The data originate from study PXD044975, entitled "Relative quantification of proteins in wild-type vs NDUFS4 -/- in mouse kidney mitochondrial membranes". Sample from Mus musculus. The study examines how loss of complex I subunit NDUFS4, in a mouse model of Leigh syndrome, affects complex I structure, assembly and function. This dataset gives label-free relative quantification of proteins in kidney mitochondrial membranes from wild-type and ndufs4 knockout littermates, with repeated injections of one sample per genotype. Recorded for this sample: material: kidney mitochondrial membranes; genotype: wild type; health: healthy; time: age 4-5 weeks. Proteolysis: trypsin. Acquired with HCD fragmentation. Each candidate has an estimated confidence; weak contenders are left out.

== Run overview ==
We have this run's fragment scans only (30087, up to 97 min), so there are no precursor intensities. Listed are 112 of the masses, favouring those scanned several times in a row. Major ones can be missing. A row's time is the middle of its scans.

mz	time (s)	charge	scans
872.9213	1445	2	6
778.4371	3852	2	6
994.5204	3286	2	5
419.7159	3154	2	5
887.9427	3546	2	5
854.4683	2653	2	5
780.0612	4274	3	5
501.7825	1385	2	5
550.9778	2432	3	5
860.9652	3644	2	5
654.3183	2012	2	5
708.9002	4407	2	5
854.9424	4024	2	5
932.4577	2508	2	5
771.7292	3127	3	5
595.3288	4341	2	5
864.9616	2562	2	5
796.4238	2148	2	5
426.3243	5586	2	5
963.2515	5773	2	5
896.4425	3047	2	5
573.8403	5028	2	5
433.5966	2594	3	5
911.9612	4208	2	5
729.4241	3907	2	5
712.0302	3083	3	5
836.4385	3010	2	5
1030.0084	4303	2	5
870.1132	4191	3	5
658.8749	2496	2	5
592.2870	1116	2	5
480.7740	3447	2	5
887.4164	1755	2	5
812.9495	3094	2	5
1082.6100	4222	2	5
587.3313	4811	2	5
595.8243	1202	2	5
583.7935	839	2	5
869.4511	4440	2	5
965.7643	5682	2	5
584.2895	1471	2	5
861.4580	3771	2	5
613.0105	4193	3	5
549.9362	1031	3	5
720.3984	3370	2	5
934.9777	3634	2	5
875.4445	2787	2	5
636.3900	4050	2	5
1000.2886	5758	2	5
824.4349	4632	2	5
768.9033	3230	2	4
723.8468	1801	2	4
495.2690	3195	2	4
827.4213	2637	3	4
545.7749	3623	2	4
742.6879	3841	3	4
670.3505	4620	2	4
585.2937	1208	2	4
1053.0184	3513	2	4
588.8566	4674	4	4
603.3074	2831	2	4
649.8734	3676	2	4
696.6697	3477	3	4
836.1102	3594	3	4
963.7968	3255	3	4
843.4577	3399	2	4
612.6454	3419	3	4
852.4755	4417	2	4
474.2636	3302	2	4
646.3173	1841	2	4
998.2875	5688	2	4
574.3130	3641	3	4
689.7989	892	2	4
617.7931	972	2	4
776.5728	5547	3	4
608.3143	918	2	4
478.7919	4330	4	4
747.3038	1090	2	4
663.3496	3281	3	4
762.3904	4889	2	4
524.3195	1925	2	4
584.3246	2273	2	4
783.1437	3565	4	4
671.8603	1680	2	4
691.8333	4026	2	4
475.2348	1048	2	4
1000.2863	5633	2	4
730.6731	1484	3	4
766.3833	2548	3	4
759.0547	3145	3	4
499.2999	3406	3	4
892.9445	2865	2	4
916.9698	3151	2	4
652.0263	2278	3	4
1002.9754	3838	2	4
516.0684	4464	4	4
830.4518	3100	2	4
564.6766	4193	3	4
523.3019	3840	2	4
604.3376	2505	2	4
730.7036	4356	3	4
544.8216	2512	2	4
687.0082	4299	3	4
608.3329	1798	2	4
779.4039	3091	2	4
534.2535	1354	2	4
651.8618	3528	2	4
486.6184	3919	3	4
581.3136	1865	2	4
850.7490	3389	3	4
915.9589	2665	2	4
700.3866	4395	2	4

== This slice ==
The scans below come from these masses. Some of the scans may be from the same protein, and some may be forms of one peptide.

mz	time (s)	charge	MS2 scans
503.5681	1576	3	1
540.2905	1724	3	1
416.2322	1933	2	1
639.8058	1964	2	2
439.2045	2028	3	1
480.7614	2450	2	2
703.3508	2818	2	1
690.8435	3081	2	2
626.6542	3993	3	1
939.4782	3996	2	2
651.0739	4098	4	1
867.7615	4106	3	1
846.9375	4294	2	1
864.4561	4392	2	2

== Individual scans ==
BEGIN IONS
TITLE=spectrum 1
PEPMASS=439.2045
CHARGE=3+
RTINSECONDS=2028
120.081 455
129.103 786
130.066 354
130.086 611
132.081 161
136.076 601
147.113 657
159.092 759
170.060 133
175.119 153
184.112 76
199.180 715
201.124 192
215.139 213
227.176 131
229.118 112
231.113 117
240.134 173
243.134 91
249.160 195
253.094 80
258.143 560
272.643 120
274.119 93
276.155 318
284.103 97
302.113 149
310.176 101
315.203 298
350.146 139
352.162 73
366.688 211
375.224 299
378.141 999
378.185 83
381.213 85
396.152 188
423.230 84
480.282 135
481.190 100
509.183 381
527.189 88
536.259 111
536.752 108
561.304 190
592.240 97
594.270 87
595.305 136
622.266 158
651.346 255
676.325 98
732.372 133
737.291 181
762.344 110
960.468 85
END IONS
Candidate: EEHMIDWVEK (prob. 99%)
Source protein: ATP synthase peripheral stalk subunit b, mitochondrial (Atp5pb, Q9CQQ7)
Peak annotations:
147.11 → y1
276.16 → y2
375.22 → y3
561.30 → y4
676.33 → y5
396.15 → b3
527.19 → b4
129.10 → y1-H2O
130.09 → y1-NH3
258.14 → y2-H2O
130.07 → y2-NH3++
272.64 → y4-NH3++
378.14 → b3-H2O
509.18 → b4-H2O
622.27 → b5-H2O
737.29 → b6-H2O
201.12 → internal ID-CO
229.12 → internal ID
274.12 → internal DW-CO
302.11 → internal DW
159.09 → Imm-W

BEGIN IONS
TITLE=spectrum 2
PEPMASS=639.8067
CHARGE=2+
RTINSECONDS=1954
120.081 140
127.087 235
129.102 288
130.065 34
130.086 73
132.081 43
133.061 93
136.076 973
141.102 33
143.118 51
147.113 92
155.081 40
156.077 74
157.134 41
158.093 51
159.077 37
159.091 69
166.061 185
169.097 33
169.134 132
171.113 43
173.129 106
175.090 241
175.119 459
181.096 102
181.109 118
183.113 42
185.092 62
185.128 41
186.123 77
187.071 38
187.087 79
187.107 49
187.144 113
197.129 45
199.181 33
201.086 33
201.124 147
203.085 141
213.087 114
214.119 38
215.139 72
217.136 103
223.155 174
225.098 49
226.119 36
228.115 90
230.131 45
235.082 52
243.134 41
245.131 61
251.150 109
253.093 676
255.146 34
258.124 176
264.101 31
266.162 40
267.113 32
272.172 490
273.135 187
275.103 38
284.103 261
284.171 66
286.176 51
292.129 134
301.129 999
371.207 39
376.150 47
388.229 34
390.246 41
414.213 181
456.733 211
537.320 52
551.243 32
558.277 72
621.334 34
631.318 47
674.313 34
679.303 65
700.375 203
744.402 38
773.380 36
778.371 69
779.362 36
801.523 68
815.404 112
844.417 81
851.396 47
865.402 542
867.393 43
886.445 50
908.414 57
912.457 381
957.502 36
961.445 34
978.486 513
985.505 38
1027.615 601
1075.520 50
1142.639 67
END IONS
Candidate: YHISVQNMMR (prob. 99%)
Source protein: ATP synthase peripheral stalk subunit b, mitochondrial (Atp5pb, Q9CQQ7)
Peak annotations:
175.12 → y1
551.24 → y4
679.30 → y5
778.37 → y6
865.40 → y7
978.49 → y8
558.28 → y9++
301.13 → b2
414.21 → b3
158.09 → y1-NH3
273.14 → a2
136.08 → Imm-Y

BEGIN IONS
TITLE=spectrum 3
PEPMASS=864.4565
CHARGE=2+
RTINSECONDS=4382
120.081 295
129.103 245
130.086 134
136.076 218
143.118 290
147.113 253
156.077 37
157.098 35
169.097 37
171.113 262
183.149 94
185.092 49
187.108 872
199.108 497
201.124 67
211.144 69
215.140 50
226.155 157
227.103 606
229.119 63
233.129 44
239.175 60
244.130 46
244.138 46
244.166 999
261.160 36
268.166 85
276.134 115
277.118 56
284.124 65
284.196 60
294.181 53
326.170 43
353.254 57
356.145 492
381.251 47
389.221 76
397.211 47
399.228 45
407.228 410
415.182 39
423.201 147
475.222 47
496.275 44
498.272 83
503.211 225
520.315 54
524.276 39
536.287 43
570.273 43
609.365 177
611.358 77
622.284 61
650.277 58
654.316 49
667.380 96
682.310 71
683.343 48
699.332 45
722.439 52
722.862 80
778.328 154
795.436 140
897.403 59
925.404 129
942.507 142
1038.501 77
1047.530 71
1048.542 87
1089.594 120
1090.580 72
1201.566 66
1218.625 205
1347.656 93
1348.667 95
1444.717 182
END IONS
Candidate: GLIPEEFFQFLYPK (prob. 99%)
Source protein: ATP synthase peripheral stalk subunit b, mitochondrial (Atp5pb, Q9CQQ7)
Peak annotations:
147.11 → y1
244.17 → y2
407.23 → y3
520.32 → y4
667.38 → y5
795.44 → y6
942.51 → y7
1218.63 → y9
1347.66 → y10
1444.72 → y11
722.86 → y11++
171.11 → b2
284.20 → b3
381.25 → b4
129.10 → y1-H2O
130.09 → y1-NH3
226.16 → y2-H2O
389.22 → y3-H2O
143.12 → a2
353.25 → a4
356.15 → internal PEE
423.20 → internal FFQ
503.21 → internal PEEF
536.29 → internal FQFL
570.27 → internal FFQF
120.08 → Imm-F
136.08 → Imm-Y
1348.67 → y10 M+1

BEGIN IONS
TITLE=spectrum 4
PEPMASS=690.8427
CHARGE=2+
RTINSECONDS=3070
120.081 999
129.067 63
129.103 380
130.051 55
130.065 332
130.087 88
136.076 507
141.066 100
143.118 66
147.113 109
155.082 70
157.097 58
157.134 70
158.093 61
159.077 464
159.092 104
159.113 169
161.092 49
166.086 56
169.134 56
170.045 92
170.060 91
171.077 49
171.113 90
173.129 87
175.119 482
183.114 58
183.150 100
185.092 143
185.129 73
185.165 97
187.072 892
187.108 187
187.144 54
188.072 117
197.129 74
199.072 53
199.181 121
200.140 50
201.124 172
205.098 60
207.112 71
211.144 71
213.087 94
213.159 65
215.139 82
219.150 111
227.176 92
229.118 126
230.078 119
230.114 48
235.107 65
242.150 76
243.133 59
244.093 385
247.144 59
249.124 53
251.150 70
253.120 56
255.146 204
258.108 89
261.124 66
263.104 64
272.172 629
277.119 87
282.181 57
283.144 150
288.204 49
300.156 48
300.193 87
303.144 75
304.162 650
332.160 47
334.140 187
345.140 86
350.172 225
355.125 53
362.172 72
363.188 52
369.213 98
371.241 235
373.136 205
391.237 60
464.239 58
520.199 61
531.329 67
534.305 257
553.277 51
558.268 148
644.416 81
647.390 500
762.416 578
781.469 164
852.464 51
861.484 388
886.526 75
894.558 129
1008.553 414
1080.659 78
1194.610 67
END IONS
Candidate: DAGEFVDLYVPR (prob. 99%)
Source protein: Small ribosomal subunit protein eS21 (Rps21, Q9CQR2)
Peak annotations:
175.12 → y1
272.17 → y2
371.24 → y3
534.31 → y4
647.39 → y5
762.42 → y6
861.48 → y7
1008.55 → y8
1194.61 → y10
187.07 → b2
244.09 → b3
373.14 → b4
158.09 → y1-NH3
255.15 → y2-NH3
355.13 → b4-H2O
159.08 → a2
345.14 → a4
129.07 → internal AG
169.13 → internal VP-CO
197.13 → internal VP
201.12 → internal DL-CO
219.15 → internal FV-CO
229.12 → internal DL
247.14 → internal FV
249.12 → internal EF-CO
258.11 → internal AGE
277.12 → internal EF
334.14 → internal GEF
362.17 → internal FVD
120.08 → Imm-F
136.08 → Imm-Y

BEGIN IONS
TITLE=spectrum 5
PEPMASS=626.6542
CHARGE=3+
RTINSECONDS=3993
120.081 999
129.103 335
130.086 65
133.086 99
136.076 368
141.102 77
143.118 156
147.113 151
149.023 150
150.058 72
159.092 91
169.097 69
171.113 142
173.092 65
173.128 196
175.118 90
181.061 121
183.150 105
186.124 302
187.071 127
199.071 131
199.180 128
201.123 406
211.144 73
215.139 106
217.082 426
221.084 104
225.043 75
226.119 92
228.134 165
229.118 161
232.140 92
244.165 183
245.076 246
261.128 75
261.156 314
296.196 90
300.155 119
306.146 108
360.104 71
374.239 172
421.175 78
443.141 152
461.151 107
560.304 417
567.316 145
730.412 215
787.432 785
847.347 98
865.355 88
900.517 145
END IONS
Candidate: DEDTVTGFLLGGIGELNK (prob. 99%)
Source protein: V-type proton ATPase subunit F (Atp6v1f, Q9D1K2)
Peak annotations:
147.11 → y1
261.16 → y2
374.24 → y3
560.30 → y5
730.41 → y7
787.43 → y8
900.52 → y9
245.08 → b2
360.10 → b3
461.15 → b4
865.36 → b8
129.10 → y1-H2O
130.09 → y1-NH3
443.14 → b4-H2O
847.35 → b8-H2O
217.08 → a2
143.12 → internal LG-CO
171.11 → internal LG
173.13 → internal TV-CO
187.07 → internal GE
201.12 → internal TV
228.13 → internal LN
300.16 → internal IGE
306.15 → internal TGF
120.08 → Imm-F

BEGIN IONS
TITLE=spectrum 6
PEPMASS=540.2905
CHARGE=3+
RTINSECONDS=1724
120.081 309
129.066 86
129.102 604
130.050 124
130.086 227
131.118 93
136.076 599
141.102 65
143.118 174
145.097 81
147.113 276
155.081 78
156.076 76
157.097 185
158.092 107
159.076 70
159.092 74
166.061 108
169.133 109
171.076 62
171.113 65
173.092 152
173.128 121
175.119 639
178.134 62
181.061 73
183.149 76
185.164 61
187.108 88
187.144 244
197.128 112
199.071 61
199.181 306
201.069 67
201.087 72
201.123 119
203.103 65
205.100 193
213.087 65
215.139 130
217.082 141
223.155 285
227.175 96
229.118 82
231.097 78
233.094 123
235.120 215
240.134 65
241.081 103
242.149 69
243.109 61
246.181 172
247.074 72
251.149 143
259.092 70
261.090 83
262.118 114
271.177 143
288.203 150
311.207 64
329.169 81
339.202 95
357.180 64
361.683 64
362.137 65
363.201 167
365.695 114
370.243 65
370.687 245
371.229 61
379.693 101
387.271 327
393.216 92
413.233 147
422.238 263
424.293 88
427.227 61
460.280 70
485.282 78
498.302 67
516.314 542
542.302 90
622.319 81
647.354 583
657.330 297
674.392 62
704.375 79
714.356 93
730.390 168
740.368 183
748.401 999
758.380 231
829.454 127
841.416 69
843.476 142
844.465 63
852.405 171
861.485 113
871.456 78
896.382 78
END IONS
Candidate: RKAEGDTLTMEVLR (prob. 99%)
Source protein: Solute carrier family 22 member 12 (Slc22a12, Q8CFZ5)
Peak annotations:
175.12 → y1
288.20 → y2
387.27 → y3
516.31 → y4
647.35 → y5
748.40 → y6
861.49 → y7
485.28 → b4
542.30 → b5
657.33 → b6
329.17 → b6++
758.38 → b7
379.69 → b7++
871.46 → b8
158.09 → y1-NH3
271.18 → y2-NH3
370.24 → y3-NH3
498.30 → y4-H2O
730.39 → y6-H2O
365.70 → y6-H2O++
843.48 → y7-H2O
844.47 → y7-NH3
422.24 → y7-H2O++
740.37 → b7-H2O
370.69 → b7-H2O++
427.23 → b8-H2O++
714.36 → b13-NH3++
362.14 → internal TME

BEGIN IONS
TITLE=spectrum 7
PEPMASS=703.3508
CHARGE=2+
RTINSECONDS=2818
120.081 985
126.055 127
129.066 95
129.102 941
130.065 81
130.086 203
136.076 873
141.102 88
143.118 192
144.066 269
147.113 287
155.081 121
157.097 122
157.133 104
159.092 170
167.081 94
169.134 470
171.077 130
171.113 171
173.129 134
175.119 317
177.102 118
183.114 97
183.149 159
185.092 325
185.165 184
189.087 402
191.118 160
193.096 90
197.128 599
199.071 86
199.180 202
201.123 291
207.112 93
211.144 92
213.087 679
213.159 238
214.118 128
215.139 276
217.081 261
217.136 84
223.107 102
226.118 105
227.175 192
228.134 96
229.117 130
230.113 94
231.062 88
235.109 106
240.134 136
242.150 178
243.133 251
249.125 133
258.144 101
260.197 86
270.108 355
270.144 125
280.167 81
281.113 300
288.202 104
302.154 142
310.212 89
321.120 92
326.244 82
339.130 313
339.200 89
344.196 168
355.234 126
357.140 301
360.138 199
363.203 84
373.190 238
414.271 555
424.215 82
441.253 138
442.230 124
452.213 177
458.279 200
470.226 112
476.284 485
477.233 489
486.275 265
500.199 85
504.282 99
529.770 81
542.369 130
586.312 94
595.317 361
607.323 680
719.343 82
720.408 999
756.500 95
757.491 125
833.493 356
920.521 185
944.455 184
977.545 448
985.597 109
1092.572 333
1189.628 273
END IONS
Candidate: DTPDGSILMSTRL (prob. 99%)
Source protein: Solute carrier family 22 member 12 (Slc22a12, Q8CFZ5)
Peak annotations:
288.20 → y2
476.28 → y4
607.32 → y5
720.41 → y6
833.49 → y7
920.52 → y8
977.55 → y9
1092.57 → y10
1189.63 → y11
595.32 → y11++
217.08 → b2
586.31 → y11-H2O++
199.07 → b2-H2O
189.09 → a2
240.13 → internal GSI-H2O
258.14 → internal GSI
270.11 → internal PDG
357.14 → internal PDGS
470.23 → internal PDGSI

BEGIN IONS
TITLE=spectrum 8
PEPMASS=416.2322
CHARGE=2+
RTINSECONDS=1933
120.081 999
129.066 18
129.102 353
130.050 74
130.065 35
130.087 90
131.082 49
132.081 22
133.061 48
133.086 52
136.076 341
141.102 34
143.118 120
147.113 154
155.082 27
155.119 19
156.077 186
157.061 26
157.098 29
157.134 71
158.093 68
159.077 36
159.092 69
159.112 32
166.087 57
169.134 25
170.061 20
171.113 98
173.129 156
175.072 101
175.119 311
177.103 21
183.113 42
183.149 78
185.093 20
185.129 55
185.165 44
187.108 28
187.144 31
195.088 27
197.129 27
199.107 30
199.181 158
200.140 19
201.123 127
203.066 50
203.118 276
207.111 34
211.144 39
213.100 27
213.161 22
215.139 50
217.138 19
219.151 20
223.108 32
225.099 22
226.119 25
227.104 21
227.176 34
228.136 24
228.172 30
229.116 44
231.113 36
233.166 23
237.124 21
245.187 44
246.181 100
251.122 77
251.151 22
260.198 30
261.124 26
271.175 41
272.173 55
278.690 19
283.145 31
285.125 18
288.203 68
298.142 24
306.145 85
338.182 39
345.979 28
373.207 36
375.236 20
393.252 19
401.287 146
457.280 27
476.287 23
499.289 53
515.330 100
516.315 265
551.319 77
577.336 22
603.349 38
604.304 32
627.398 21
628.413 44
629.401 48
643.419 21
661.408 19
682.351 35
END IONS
Candidate: EVSDLIR (prob. 40%) or EVSDLLR (prob. 40%) or VESDILR (prob. 5%)
Source protein: MutS protein homolog 5 (Msh5, Q9QUM7) (or a close relative)
Peak annotations (first sequence):
175.12 → y1
288.20 → y2
401.29 → y3
516.32 → y4
603.35 → y5
229.12 → b2
158.09 → y1-NH3
271.18 → y2-NH3
499.29 → y4-NH3
298.14 → b3-H2O
201.12 → a2

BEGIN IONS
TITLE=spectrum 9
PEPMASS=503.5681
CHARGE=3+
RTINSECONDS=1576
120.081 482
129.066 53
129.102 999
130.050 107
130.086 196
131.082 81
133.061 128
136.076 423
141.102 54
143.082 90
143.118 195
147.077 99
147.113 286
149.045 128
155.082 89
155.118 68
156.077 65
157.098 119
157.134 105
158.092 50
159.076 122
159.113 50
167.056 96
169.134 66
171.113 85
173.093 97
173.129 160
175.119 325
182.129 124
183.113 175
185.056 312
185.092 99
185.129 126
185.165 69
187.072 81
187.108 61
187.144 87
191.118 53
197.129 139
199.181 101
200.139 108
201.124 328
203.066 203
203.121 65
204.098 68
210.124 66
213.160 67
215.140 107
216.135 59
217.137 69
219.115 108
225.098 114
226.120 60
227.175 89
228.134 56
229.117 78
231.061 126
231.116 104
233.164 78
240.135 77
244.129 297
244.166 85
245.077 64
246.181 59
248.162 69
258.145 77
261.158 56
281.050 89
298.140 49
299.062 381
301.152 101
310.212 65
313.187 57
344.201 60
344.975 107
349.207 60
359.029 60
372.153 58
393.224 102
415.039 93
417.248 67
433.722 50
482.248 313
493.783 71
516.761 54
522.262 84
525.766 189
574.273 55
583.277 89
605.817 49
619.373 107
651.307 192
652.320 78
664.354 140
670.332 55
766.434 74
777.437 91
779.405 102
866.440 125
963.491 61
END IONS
Candidate: DDLDSPSKEEAFR (prob. 99%)
Source protein: Oxygen-dependent coproporphyrinogen-III oxidase, mitochondrial (Cpox, P36552)
Peak annotations:
175.12 → y1
393.22 → y3
522.26 → y4
651.31 → y5
779.41 → y6
866.44 → y7
433.72 → y7++
963.49 → y8
482.25 → y8++
525.77 → y9++
583.28 → y10++
231.06 → b2
158.09 → y1-NH3
516.76 → y9-H2O++
574.27 → y10-H2O++
203.07 → a2
313.19 → internal PSK
120.08 → Imm-F

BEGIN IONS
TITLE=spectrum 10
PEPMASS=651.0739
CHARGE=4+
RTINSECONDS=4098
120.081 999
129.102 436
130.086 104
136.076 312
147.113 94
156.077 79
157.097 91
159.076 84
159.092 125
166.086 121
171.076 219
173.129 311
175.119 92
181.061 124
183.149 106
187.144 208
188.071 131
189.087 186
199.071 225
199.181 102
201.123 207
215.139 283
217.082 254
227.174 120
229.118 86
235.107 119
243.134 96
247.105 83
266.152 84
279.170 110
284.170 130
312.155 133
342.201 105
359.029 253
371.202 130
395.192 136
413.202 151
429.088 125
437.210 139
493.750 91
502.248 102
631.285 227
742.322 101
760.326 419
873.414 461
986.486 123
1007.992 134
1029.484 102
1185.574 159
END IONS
Candidate: ESLTGVDVLREEASEILEEMSHK (prob. 90%)
Source protein: Dihydroxyacetone phosphate acyltransferase (Gnpat, P98192)
Peak annotations:
147.11 → y1
284.17 → y2
371.20 → y3
502.25 → y4
631.29 → y5
760.33 → y6
873.41 → y7
437.21 → y7++
986.49 → y8
493.75 → y8++
1007.99 → y17++
217.08 → b2
129.10 → y1-H2O
130.09 → y1-NH3
742.32 → y6-H2O
199.07 → b2-H2O
312.16 → b3-H2O
413.20 → b4-H2O
189.09 → a2

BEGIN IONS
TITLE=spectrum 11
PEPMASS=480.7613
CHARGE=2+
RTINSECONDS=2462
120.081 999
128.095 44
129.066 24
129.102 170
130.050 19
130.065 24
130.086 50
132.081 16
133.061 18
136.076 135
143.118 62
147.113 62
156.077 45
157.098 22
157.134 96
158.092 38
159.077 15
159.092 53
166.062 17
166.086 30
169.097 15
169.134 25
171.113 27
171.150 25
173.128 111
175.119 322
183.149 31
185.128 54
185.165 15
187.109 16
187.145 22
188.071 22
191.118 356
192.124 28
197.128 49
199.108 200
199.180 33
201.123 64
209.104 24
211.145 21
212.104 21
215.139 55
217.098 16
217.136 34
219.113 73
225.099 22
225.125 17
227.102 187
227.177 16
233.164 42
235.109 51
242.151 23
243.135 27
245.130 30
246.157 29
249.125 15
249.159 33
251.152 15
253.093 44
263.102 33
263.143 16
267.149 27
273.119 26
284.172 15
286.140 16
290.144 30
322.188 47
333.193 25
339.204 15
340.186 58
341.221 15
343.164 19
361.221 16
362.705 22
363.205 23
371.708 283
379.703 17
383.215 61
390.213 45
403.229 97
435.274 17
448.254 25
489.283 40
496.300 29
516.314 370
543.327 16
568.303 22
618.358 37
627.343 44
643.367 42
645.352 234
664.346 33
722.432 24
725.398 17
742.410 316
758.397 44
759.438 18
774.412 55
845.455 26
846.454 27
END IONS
Candidate: AFPELLDR (prob. 99%)
Source protein: Solute carrier family 22 member 12 (Slc22a12, Q8CFZ5)
Peak annotations:
175.12 → y1
290.14 → y2
403.23 → y3
516.31 → y4
645.35 → y5
742.41 → y6
371.71 → y6++
219.11 → b2
158.09 → y1-NH3
273.12 → y2-NH3
627.34 → y5-H2O
362.71 → y6-H2O++
191.12 → a2
199.11 → internal PE-CO
199.18 → internal LL-CO
215.14 → internal EL-CO
217.14 → internal FP-CO
225.13 → internal EL-H2O
227.10 → internal PE
227.18 → internal LL
243.14 → internal EL
245.13 → internal FP
340.19 → internal PEL
120.08 → Imm-F

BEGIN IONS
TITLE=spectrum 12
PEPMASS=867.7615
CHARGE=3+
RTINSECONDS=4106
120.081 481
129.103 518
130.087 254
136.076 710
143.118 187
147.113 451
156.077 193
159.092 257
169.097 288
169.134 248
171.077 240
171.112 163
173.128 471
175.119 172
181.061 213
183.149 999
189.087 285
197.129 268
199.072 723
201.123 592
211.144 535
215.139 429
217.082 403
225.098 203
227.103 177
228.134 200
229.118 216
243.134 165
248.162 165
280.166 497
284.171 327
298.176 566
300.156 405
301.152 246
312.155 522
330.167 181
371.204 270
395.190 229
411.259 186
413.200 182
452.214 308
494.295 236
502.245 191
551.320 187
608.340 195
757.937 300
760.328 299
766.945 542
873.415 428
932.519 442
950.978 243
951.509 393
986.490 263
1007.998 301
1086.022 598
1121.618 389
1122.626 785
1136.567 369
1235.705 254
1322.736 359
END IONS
The same neutral mass as scan 10, at another charge and at about the same time. The peaks in common include that scan's y1, y2, y3, y4, y6, y7, y8 and y17++.
Candidate: ESLTGVDVLREEASEILEEMSHK (prob. 99%)
Source protein: Dihydroxyacetone phosphate acyltransferase (Gnpat, P98192)
Peak annotations:
147.11 → y1
284.17 → y2
371.20 → y3
502.25 → y4
760.33 → y6
873.42 → y7
986.49 → y8
1008.00 → y17++
1086.02 → y19++
1136.57 → y20++
217.08 → b2
330.17 → b3
129.10 → y1-H2O
130.09 → y1-NH3
199.07 → b2-H2O
312.16 → b3-H2O
413.20 → b4-H2O
189.09 → a2

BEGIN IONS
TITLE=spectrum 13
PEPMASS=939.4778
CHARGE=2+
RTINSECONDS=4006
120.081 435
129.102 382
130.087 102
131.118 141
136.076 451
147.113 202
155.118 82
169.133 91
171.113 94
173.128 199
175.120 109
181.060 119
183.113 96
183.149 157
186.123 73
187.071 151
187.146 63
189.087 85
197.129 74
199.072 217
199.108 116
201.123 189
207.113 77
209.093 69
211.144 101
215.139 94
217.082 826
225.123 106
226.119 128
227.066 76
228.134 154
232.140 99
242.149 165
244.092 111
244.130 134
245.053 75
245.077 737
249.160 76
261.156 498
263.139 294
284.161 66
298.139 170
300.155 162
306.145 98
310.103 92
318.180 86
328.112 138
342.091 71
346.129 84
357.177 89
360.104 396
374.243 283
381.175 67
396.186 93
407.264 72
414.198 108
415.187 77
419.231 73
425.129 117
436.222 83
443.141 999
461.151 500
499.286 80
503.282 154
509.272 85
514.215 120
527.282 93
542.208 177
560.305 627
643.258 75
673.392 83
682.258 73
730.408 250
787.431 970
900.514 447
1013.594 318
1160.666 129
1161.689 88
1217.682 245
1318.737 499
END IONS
Same neutral mass as scan 5, in a different charge state and at about the same time. Recurring here: scan 5's b4, y1, y2, y3, y5, y7, y8 and y9.
Candidate: DEDTVTGFLLGGIGELNK (prob. 99%)
Source protein: V-type proton ATPase subunit F (Atp6v1f, Q9D1K2)
Peak annotations:
147.11 → y1
261.16 → y2
374.24 → y3
503.28 → y4
560.31 → y5
673.39 → y6
730.41 → y7
787.43 → y8
900.51 → y9
1013.59 → y10
1160.67 → y11
1217.68 → y12
1318.74 → y13
245.08 → b2
360.10 → b3
461.15 → b4
129.10 → y1-H2O
130.09 → y1-NH3
244.13 → y2-NH3
227.07 → b2-H2O
342.09 → b3-H2O
443.14 → b4-H2O
542.21 → b5-H2O
643.26 → b6-H2O
217.08 → a2
171.11 → internal LG
173.13 → internal TV-CO
183.11 → internal TV-H2O
187.07 → internal GE
201.12 → internal TV
228.13 → internal LN
300.16 → internal IGE
306.15 → internal TGF
318.18 → internal GFL
357.18 → internal ELN
414.20 → internal GELN
419.23 → internal TGFL
120.08 → Imm-F

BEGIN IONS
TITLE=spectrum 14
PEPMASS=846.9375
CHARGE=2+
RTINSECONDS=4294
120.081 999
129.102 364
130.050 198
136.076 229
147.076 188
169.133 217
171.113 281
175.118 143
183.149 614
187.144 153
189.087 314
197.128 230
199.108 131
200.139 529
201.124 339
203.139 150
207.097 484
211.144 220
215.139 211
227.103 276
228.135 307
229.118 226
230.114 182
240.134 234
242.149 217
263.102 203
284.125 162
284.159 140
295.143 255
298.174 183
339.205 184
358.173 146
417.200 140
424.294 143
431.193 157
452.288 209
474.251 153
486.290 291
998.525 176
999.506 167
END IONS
Candidate: LGAPISSGLSDLFDLTS (prob. 85%)
Source protein: AP-1 complex subunit beta-1 (Ap1b1, O35643)
Peak annotations:
207.10 → y2
171.11 → b2
242.15 → b3
339.21 → b4
452.29 → b5
998.53 → b11
189.09 → y2-H2O
417.20 → y4-H2O
424.29 → a5
298.17 → internal PIS
120.08 → Imm-F

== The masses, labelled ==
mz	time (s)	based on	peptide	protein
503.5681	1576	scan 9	DDLDSPSKEEAFR	Cpox
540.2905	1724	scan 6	RKAEGDTLTMEVLR	Slc22a12
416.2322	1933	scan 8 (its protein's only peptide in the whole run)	EVSDLIR (I or L uncertain)	Msh5 (or a close relative) (rests on one peptide)
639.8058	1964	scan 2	YHISVQNMMR	Atp5pb
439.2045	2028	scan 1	EEHMIDWVEK	Atp5pb
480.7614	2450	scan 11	AFPELLDR	Slc22a12
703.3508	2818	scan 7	DTPDGSILMSTRL	Slc22a12
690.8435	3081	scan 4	DAGEFVDLYVPR	Rps21
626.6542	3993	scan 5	DEDTVTGFLLGGIGELNK	Atp6v1f
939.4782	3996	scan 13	DEDTVTGFLLGGIGELNK	Atp6v1f
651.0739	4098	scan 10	ESLTGVDVLREEASEILEEMSHK	Gnpat
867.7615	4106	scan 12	ESLTGVDVLREEASEILEEMSHK	Gnpat
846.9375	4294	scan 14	LGAPISSGLSDLFDLTS	Ap1b1
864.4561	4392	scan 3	GLIPEEFFQFLYPK	Atp5pb

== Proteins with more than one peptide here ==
- Scans 1, 2 and 3: 3 peptides of ATP synthase peripheral stalk subunit b, mitochondrial (Atp5pb, Q9CQQ7). These scans cover residues 57-70, 199-208 and 212-221 of its 256 residues.
- Scans 6, 7 and 11: 3 peptides of Solute carrier family 22 member 12 (Slc22a12, Q8CFZ5). These scans cover residues 2-9, 308-321 and 541-553 of its 553 residues.